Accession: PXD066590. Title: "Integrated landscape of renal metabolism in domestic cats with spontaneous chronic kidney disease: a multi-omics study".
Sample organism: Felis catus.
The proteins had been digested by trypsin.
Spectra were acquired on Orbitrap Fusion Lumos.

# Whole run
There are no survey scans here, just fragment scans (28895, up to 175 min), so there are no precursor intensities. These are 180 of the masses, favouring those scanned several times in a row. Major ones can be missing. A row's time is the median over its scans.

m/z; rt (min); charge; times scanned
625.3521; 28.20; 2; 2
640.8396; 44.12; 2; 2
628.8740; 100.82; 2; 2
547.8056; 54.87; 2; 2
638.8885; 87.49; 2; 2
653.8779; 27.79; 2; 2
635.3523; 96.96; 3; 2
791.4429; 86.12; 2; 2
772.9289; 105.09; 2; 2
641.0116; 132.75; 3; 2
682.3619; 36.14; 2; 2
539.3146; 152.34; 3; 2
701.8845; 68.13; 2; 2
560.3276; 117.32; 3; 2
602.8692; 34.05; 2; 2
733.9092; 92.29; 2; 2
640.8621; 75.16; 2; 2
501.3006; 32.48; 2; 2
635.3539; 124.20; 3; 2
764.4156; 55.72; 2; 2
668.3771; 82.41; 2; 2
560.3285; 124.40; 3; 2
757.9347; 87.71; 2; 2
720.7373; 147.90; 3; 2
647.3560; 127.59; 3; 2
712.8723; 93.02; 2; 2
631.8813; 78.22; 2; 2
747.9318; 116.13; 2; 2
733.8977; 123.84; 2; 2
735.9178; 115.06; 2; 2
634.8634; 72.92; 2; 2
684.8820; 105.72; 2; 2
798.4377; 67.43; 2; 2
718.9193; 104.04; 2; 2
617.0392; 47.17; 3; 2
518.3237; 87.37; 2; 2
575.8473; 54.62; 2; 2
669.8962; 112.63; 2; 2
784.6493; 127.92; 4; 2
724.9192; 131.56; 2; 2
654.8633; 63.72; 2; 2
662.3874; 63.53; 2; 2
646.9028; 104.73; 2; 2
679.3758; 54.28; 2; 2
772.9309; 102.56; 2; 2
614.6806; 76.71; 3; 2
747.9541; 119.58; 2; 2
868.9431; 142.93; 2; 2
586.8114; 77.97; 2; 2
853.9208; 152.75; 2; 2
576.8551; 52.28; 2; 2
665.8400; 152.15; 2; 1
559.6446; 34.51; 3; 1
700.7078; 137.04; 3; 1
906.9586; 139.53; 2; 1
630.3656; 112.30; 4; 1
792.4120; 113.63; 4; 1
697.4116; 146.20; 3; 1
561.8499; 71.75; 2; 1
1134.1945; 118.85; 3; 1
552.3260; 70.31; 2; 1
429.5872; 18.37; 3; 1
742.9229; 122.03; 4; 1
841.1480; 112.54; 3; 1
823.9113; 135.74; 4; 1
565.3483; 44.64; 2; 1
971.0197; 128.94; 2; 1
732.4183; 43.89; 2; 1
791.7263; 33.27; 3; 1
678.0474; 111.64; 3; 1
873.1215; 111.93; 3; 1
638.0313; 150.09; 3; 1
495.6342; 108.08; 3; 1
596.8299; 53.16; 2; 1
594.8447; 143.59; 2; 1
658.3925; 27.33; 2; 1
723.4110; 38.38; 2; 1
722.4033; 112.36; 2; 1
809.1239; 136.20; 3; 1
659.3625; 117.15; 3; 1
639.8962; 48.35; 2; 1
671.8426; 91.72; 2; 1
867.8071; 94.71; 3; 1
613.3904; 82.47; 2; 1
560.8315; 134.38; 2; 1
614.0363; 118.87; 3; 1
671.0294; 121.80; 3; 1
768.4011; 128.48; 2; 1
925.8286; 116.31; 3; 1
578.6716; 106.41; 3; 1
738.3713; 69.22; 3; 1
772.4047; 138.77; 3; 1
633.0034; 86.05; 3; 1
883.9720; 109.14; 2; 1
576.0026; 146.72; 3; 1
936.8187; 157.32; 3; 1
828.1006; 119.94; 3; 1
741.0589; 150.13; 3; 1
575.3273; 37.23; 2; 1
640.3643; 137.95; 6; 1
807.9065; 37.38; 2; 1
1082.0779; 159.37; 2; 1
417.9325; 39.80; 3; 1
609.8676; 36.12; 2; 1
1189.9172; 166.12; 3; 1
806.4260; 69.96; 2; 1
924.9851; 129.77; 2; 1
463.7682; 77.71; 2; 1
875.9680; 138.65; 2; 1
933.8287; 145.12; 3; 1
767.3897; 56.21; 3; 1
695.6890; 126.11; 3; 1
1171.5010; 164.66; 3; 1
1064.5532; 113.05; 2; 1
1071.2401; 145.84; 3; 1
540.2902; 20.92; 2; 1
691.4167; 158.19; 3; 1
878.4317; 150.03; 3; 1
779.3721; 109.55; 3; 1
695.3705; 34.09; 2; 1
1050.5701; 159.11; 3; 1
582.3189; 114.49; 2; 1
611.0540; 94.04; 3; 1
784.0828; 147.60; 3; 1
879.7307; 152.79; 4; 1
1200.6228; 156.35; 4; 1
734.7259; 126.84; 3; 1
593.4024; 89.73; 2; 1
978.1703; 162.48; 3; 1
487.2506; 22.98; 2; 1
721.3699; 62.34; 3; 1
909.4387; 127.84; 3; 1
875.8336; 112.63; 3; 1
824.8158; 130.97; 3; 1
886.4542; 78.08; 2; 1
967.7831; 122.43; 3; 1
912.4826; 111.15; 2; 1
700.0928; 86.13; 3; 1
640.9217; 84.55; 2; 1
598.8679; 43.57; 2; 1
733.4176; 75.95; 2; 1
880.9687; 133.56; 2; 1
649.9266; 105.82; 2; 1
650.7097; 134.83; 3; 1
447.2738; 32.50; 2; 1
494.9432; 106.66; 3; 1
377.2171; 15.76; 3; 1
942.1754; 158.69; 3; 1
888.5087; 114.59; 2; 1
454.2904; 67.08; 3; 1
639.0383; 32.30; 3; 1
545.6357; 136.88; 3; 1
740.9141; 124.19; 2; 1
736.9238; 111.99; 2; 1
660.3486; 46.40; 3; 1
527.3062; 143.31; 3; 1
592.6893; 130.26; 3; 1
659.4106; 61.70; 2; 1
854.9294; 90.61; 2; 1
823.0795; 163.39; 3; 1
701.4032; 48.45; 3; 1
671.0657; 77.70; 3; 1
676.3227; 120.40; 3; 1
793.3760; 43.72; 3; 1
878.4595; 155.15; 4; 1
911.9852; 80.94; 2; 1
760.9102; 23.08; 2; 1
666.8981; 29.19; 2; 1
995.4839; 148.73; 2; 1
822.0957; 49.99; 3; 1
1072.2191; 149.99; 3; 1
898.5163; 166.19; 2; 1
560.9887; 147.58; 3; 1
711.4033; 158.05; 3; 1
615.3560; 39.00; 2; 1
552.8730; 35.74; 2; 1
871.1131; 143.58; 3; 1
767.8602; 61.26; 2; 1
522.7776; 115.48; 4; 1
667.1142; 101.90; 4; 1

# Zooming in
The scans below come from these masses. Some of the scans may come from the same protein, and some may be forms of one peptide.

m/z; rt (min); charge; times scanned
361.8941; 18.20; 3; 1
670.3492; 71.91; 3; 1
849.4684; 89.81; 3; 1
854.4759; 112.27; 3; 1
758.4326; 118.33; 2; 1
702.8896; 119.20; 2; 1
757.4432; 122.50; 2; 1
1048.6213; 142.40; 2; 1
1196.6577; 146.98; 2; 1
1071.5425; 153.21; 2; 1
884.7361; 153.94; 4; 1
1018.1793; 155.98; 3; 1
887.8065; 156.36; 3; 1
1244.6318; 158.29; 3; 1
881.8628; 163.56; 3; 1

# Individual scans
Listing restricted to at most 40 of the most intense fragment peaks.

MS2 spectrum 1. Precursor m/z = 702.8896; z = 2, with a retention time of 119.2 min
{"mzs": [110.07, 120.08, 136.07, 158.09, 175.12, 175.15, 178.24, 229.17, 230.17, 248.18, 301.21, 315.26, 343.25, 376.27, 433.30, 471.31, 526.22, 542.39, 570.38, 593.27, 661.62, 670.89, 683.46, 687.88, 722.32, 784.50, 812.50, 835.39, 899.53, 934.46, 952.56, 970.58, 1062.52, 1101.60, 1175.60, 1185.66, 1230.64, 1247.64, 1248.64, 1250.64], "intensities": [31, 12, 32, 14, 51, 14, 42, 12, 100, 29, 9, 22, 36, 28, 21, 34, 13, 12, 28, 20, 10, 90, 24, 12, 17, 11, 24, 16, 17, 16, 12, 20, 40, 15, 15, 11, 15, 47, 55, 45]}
Matched peaks: 175.12 [y1 +R], 593.27 [y5], 722.32 [y6 +E], 835.39 [y7 +I], 934.46 [y8 +V], 1062.52 [y9 +Q], 343.25 [b1 +(tmt)-L], 471.31 [b2 +Q], 570.38 [b3 +V], 683.46 [b4 +I], 812.50 [b5 +E], 899.53 [b6 +S], 970.58 [b7 +A], 1101.60 [b8 +M], 1230.64 [b9 +E], 158.09 [y1-NH3], 952.56 [b7-H2O], 315.26 [a1], 542.39 [a3], 784.50 [a5], 230.17 [intact tag]
Proposed peptide: (tmt)-LQVIESAMER
P(correct): 0.99

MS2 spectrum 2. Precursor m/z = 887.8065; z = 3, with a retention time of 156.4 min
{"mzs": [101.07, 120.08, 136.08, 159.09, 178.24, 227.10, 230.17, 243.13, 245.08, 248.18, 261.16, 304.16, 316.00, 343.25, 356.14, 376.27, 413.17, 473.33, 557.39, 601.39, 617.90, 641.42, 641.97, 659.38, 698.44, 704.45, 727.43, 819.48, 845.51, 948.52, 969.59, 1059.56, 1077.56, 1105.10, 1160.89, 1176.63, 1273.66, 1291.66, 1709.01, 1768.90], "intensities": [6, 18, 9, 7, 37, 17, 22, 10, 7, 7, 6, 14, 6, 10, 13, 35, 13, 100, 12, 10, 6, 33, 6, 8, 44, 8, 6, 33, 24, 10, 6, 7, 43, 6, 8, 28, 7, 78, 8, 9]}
Matched peaks: 376.27 [y1 +K(tmt)], 473.33 [y2 +P], 641.42 [y4 +PA], 698.44 [y5 +G], 845.51 [y6 +F], 343.25 [b1 +(tmt)-L], 557.39 [b3 +TI], 704.45 [b4 +F], 819.48 [b5 +D], 948.52 [b6 +E], 1077.56 [b7 +E], 1176.63 [b8 +V], 1291.66 [b9 +D], 1059.56 [b7-H2O], 227.10 [PE internal], 245.08 [DE internal], 261.16 [IF internal], 356.14 [PEE internal], 413.17 [PEEG internal], 120.08 [immonium F], 230.17 [intact tag]
Proposed peptide: (tmt)-LTIFDEEVDPEEGLFGPAPK(tmt)
P(correct): 0.99

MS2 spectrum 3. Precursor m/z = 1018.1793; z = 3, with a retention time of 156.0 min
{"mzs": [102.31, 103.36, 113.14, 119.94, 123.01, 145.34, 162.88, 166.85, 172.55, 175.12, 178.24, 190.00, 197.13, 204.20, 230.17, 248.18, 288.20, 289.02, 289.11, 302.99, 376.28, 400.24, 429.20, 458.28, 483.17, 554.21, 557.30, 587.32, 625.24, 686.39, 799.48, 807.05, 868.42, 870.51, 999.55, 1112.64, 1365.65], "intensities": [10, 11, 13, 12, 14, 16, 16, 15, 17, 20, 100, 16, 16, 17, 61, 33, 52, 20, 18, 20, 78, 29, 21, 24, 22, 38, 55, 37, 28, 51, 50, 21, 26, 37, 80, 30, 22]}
Matched peaks: 175.12 [y1 +R], 288.20 [y2 +L], 557.30 [y5 +GPD], 458.28 [b2 +(tmt)-DL], 587.32 [b3 +E], 686.39 [b4 +V], 799.48 [b5 +L], 870.51 [b6 +A], 999.55 [b7 +E], 1112.64 [b8 +I], 230.17 [intact tag]
Proposed peptide: (tmt)-DLEVLAEIASSPAGQTDDAGPLDGPDLR isolated at M+1
P(correct): 0.70
Other contenders: (tmt)-DLEVLAEIASSPAGQ(deam)TDDAGPLDGPDLR 0.20

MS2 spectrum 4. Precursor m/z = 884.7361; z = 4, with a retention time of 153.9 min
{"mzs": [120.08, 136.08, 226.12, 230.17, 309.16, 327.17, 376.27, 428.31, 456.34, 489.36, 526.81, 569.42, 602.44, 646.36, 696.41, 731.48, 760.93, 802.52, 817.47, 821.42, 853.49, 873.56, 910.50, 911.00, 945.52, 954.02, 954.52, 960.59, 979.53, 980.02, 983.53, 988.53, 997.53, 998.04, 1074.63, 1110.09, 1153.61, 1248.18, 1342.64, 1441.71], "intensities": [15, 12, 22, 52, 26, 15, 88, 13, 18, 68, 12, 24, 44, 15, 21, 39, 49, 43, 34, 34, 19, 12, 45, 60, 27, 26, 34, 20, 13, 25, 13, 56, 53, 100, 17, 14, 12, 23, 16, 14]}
Matched peaks: 376.27 [y1 +K(tmt)], 489.36 [y2 +L], 602.44 [y3 +L], 731.48 [y4 +E], 802.52 [y5 +A], 873.56 [y6 +A], 960.59 [y7 +S], 1074.63 [y8 +N], 456.34 [b2 +(tmt)-LL], 569.42 [b3 +I], 526.81 [b7(2+)], 696.41 [b10(2+) +PLE], 760.93 [b11(2+) +E], 817.47 [b12(2+) +I], 910.50 [b14(2+) +AD], 954.02 [b15(2+) +S], 997.53 [b16(2+) +S], 1110.09 [b18(2+) +PQ], 988.53 [b16-H2O(2+)], 226.12 [PQ internal], 309.16 [PQT-H2O internal], 327.17 [PQT internal], 230.17 [intact tag], 911.00 [b14(2+) M+1], 954.52 [b15(2+) M+1], 998.04 [b16(2+) M+1]
Proposed peptide: (tmt)-LLIPDRDPLEEIADSSPQTAANSAAELLK(tmt)
P(correct): 0.99

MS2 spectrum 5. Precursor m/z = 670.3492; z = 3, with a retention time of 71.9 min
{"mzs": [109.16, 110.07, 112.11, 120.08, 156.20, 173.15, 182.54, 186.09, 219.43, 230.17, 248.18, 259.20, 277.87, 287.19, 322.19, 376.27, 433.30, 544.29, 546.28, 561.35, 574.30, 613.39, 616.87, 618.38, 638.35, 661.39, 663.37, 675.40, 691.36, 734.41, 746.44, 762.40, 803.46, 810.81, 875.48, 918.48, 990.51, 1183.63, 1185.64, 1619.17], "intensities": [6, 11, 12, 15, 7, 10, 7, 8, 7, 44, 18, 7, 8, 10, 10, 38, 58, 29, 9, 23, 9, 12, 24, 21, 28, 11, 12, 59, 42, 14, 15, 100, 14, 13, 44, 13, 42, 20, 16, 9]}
Matched peaks: 376.27 [y1 +K(tmt)], 433.30 [y2 +G], 561.35 [y3 +Q], 618.38 [y4 +G], 675.40 [y5 +G], 746.44 [y6 +A], 803.46 [y7 +G], 918.48 [y8 +N(deam)], 287.19 [b1 +(tmt)-G], 544.29 [b3 +QE], 691.36 [b4 +F], 762.40 [b5 +A], 875.48 [b6 +I], 990.51 [b7 +D], 663.37 [a4], 734.41 [a5], 186.09 [GQ internal], 120.08 [immonium F], 230.17 [intact tag]
Proposed peptide: (tmt)-GQEFAIDTN(deam)GAGGQGK(tmt)
P(correct): 0.90

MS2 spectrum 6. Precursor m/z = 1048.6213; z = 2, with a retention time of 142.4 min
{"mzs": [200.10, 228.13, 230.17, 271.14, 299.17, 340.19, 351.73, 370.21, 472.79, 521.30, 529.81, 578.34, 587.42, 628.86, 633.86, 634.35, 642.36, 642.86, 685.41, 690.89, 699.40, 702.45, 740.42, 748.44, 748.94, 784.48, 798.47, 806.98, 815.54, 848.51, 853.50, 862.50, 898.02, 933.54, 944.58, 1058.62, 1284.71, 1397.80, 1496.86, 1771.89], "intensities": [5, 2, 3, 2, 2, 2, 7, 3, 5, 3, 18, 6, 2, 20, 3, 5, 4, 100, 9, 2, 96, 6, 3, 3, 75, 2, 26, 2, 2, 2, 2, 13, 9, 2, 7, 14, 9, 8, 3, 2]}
Matched peaks: 587.42 [b1 +(tmt)-K(tmt)], 702.45 [b2 +D], 815.54 [b3 +I], 944.58 [b4 +E], 1058.62 [b5 +N], 1284.71 [b7 +PE], 642.86 [b7(2+)], 1397.80 [b8 +I], 699.40 [b8(2+)], 1496.86 [b9 +V], 748.94 [b9(2+)], 798.47 [b10(2+) +V], 862.50 [b11(2+) +Q], 898.02 [b12(2+) +A], 933.54 [b13(2+) +A], 633.86 [b7-H2O(2+)], 634.35 [b7-NH3(2+)], 690.89 [b8-NH3(2+)], 740.42 [b9-NH3(2+)], 853.50 [b11-H2O(2+)], 200.10 [QA internal], 228.13 [VQ internal], 271.14 [QAA internal], 299.17 [VQA internal], 340.19 [PEI internal], 370.21 [VQAA internal], 230.17 [intact tag]
Proposed peptide: (tmt)-K(tmt)DIENPEIVVQAAVL
P(correct): 0.99

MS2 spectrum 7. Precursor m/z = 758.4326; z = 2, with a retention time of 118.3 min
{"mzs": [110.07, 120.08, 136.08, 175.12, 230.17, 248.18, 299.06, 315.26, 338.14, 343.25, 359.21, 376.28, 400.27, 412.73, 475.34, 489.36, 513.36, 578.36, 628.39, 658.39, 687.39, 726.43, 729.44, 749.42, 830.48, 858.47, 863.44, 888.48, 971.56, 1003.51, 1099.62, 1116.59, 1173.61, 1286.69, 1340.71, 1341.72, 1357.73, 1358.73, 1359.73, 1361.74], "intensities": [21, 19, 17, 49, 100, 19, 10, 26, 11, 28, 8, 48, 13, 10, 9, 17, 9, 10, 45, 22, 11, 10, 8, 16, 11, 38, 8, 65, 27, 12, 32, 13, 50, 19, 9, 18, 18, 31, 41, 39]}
Matched peaks: 175.12 [y1 +R], 658.39 [y5], 888.48 [y7 +TE], 1003.51 [y8 +D], 1116.59 [y9 +L], 1173.61 [y10 +G], 343.25 [b1 +(tmt)-L], 400.27 [b2 +G], 513.36 [b3 +L], 628.39 [b4 +D], 729.44 [b5 +T], 858.47 [b6 +E], 971.56 [b7 +L], 1099.62 [b8 +Q], 315.26 [a1], 830.48 [a6], 749.42 [precursor-H2O(2+)], 230.17 [intact tag]
Proposed peptide: (tmt)-LGLDTELQIER
P(correct): 0.99

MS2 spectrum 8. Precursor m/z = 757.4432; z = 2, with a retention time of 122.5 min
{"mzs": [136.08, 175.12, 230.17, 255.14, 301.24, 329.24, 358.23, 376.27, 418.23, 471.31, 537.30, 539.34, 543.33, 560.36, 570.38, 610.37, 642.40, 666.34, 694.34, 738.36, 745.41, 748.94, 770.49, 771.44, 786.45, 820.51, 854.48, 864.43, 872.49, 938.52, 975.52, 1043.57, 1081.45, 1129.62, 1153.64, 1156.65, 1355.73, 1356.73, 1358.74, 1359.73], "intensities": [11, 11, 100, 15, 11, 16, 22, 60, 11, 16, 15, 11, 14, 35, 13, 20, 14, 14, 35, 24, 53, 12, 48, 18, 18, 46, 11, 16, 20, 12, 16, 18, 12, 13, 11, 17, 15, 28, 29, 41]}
Matched peaks: 175.12 [y1 +R], 1043.57 [y9], 1156.65 [y10 +L], 358.23 [b1 +(tmt)-Q], 471.31 [b2 +L], 570.38 [b3 +V], 786.45 [b5 +SE], 1129.62 [b8 +LET], 255.14 [y2-NH3], 230.17 [intact tag]
Proposed peptide: (tmt)-QLVSELETLPR
P(correct): 0.99
Probable co-eluting peptide: (tmt)-MGFEPLAYK(tmt), charge 2, m/z 757.43; its peaks: 376.27 [y1], 418.23 [b2], 539.34 [y2], 610.37 [y3], 694.34 [b4], 820.51 [y5], 975.52 [b7], 1153.64 [y8]

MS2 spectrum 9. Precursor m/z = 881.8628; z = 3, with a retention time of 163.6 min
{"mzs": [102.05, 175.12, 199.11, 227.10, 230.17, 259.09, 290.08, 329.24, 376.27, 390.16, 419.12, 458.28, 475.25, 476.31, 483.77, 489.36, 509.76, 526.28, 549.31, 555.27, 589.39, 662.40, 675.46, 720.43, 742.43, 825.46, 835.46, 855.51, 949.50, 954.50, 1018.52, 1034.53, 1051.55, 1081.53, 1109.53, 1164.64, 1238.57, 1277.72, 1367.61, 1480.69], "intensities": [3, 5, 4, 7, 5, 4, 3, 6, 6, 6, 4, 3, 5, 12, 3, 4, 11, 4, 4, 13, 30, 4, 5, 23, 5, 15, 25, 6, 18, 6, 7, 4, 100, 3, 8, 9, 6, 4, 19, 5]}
Matched peaks: 376.27 [y1 +K(tmt)], 489.36 [y2 +I], 675.46 [y4 +SV], 458.28 [b2 +(tmt)-LN(deam)], 742.43 [b5 +GQV], 855.51 [b6 +L], 230.17 [intact tag]
Proposed peptide: (tmt)-LN(deam)GQVLVFTLPLTDQVSVIK(tmt)
P(correct): 0.85

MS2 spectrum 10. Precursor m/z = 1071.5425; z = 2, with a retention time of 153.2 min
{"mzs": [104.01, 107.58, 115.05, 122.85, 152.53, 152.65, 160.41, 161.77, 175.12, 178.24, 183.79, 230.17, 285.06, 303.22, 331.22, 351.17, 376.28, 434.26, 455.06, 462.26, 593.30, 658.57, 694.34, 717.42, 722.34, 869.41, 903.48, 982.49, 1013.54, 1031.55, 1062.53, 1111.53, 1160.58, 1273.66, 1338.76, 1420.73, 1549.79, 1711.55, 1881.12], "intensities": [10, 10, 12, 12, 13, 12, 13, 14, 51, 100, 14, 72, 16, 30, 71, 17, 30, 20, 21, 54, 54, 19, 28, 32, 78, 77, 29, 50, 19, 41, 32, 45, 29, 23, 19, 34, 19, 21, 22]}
Matched peaks: 175.12 [y1 +R], 717.42 [y7], 903.48 [y9 +GE], 1031.55 [y10 +Q], 1160.58 [y11 +E], 1273.66 [y12 +L], 1420.73 [y13 +F], 1549.79 [y14 +E], 331.22 [b1 +(tmt)-T], 462.26 [b2 +M], 593.30 [b3 +M], 722.34 [b4 +E], 869.41 [b5 +F], 982.49 [b6 +L], 1111.53 [b7 +E], 1013.54 [y10-H2O], 303.22 [a1], 434.26 [a2], 694.34 [a4], 1062.53 [precursor-H2O(2+)], 230.17 [intact tag]
Proposed peptide: (tmt)-TMMEFLEQGEATLSVAR
P(correct): 0.99

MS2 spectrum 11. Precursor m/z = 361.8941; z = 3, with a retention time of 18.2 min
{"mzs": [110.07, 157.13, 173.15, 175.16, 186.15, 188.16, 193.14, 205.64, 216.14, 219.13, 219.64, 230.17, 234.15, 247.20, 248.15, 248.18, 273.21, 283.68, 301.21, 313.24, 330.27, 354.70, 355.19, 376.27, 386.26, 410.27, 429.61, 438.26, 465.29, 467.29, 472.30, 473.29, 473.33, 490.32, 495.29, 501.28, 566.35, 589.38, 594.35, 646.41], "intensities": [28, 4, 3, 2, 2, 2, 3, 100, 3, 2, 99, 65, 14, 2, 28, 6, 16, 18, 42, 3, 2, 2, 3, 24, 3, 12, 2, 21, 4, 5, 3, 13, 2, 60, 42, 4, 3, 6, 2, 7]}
Matched peaks: 376.27 [y1 +K(tmt)], 490.32 [y3 +GG], 589.38 [y4 +V], 646.41 [y5 +G], 216.14 [y5(3+)], 438.26 [b2 +(tmt)-HA], 219.64 [b2(2+)], 495.29 [b3 +G], 248.15 [b3(2+)], 594.35 [b4 +V], 354.70 [b6(2+) +GG], 472.30 [y3-H2O], 473.29 [y3-NH3], 410.27 [a2], 467.29 [a3], 566.35 [a4], 110.07 [immonium H], 230.17 [intact tag]
Proposed peptide: (tmt)-HAGVGGK(tmt)
P(correct): 0.65
Other contenders: (tmt)-HAGGVGK(tmt) 0.05

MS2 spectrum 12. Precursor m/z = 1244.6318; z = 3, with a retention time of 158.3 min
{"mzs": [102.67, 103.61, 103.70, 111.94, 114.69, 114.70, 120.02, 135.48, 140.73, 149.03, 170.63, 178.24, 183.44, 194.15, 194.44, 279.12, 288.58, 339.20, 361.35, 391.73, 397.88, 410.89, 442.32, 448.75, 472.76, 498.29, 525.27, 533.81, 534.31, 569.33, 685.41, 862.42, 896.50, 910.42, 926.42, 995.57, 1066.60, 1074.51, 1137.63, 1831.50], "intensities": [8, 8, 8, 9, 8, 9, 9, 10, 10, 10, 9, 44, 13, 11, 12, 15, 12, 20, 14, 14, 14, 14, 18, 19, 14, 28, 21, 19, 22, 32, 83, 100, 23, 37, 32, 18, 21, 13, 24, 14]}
Matched peaks: 910.42 [y8], 442.32 [b2 +(tmt)-VL], 685.41 [b4 +QD], 896.50 [b6 +PN], 995.57 [b7 +V], 1066.60 [b8 +A], 1137.63 [b9 +A], 339.20 [PIQ internal], 525.27 [PIQGE internal]
Proposed peptide: (tmt)-VLQDPNVAAFM(ox)VEPIQGEAGVVVPDPGYMMGVR isolated at M+1
P(correct): 0.40
Other contenders: (tmt)-VLQDPNVAAFMVEPIQGEAGVVVPDPGYMM(ox)GVR isolated at M+1 0.10; (tmt)-VLQDPNVAAFMVEPIQGEAGVVVPDPGYM(ox)MGVR isolated at M+1 0.10

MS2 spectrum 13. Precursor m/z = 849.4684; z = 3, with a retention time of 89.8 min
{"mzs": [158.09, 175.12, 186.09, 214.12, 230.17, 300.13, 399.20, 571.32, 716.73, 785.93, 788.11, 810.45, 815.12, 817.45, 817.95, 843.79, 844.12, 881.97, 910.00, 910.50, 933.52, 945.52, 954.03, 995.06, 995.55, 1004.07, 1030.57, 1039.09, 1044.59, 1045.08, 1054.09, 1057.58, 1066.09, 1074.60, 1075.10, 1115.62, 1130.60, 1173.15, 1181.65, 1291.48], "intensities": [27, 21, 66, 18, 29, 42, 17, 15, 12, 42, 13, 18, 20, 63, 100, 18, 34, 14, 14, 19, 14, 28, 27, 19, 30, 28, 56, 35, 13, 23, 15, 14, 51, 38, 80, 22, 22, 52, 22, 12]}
Matched peaks: 175.12 [y1 +R], 571.32 [y10(2+)], 954.03 [y17(2+)], 1039.09 [y19(2+) +AV], 1074.60 [y20(2+) +A], 186.09 [b2 +NA], 300.13 [b3 +N], 399.20 [b4 +V], 810.45 [y14-NH3(2+)], 910.00 [y16-NH3(2+)], 945.52 [y17-NH3(2+)], 995.06 [y18-NH3(2+)], 1030.57 [y19-NH3(2+)], 1115.62 [y21-NH3(2+)], 158.09 [a2], 843.79 [precursor-NH3(3+)], 214.12 [NV internal], 844.12 [precursor-NH3(3+) M+1], 910.50 [y16-NH3(2+) M+1], 995.55 [y18-NH3(2+) M+1], 1075.10 [y20(2+) M+1]
Proposed peptide: NANVAAVAAQPLRERAEALGQQLR
P(correct): 0.90

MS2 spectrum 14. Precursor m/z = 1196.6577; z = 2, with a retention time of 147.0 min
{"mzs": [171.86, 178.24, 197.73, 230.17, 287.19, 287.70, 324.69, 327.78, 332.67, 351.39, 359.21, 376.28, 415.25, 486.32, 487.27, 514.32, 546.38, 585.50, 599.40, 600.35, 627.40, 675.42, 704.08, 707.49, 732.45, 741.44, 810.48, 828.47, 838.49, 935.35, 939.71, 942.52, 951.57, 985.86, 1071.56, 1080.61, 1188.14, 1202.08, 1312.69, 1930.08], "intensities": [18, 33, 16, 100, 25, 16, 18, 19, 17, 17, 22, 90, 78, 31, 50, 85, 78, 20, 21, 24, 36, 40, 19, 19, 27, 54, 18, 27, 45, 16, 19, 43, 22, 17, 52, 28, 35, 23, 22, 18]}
Matched peaks: 376.28 [y1 +K(tmt)], 546.38 [y3 +GL], 675.42 [y4 +E], 838.49 [y5 +Y], 951.57 [y6 +L], 1080.61 [y7 +E], 287.19 [b1 +(tmt)-G], 415.25 [b2 +Q], 514.32 [b3 +V], 627.40 [b4 +L], 741.44 [b5 +N], 828.47 [b6 +S], 942.52 [b7 +N], 1071.56 [b8 +E], 486.32 [a3], 599.40 [a4], 1188.14 [precursor-NH3(2+)], 230.17 [intact tag]
Proposed peptide: (tmt)-GQVLNSNELQELYEGLK(tmt)
P(correct): 0.99

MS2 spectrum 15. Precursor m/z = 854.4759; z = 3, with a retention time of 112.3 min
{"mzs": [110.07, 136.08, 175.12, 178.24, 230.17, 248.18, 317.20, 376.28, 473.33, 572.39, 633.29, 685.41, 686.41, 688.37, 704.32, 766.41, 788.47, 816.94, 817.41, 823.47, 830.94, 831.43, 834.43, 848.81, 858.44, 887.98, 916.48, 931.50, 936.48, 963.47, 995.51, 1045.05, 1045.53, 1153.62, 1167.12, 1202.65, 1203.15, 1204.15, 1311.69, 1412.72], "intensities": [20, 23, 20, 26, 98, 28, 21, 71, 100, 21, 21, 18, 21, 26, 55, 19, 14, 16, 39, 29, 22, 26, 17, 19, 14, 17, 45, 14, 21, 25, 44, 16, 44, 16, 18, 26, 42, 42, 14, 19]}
Matched peaks: 376.28 [y1 +K(tmt)], 473.33 [y2 +P], 572.39 [y3 +V], 788.47 [y5 +SE], 823.47 [y10(2+)], 317.20 [b1 +(tmt)-S], 688.37 [b4 +LEE], 916.48 [b6 +ID], 1045.53 [b7 +E], 766.41 [b9(2+) +K(tmt)E], 830.94 [b10(2+) +E], 995.51 [b13(2+) +LSE], 1045.05 [b14(2+) +V], 848.81 [precursor-NH3(3+)], 230.17 [intact tag], 831.43 [b10(2+) M+1]
Proposed peptide: (tmt)-SLEEIDEK(tmt)EELSEVPK(tmt)
P(correct): 0.99

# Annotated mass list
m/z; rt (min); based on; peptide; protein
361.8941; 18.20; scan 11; (tmt)-HAGVGGK(tmt) (uncertain); -
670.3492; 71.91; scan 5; (tmt)-GQEFAIDTN(deam)GAGGQGK(tmt); FLNB
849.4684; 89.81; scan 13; NANVAAVAAQPLRERAEALGQQLR; NOP53
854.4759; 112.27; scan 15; (tmt)-SLEEIDEK(tmt)EELSEVPK(tmt); COBLL1
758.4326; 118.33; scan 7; (tmt)-LGLDTELQIER; FKBP9
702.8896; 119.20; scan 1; (tmt)-LQVIESAMER; CLPP
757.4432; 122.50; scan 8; (tmt)-QLVSELETLPR; CCDC22
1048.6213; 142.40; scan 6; (tmt)-K(tmt)DIENPEIVVQAAVL; PDXK
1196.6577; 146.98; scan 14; (tmt)-GQVLNSNELQELYEGLK(tmt); PDXK
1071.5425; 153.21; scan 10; (tmt)-TMMEFLEQGEATLSVAR; FAHD2A
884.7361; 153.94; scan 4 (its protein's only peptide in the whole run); (tmt)-LLIPDRDPLEEIADSSPQTAANSAAELLK(tmt); TNS3 (rests on one peptide)
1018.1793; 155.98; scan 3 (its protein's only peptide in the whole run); (tmt)-DLEVLAEIASSPAGQTDDAGPLDGPDLR isolated at M+1 (uncertain); VAC14 (rests on one peptide)
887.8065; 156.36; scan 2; (tmt)-LTIFDEEVDPEEGLFGPAPK(tmt); HS1BP3
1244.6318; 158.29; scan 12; (tmt)-VLQDPNVAAFM(ox)VEPIQGEAGVVVPDPGYMMGVR isolated at M+1 (only a guess); OAT, if the peptide is right
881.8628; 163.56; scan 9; (tmt)-LN(deam)GQVLVFTLPLTDQVSVIK(tmt); SF3A1

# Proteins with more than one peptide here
- Scans 6 and 14: 2 peptides of Pyridoxal kinase (PDXK, A0ABI7XNQ4). These scans cover residues 54-70 and 298-312 of its 312 residues.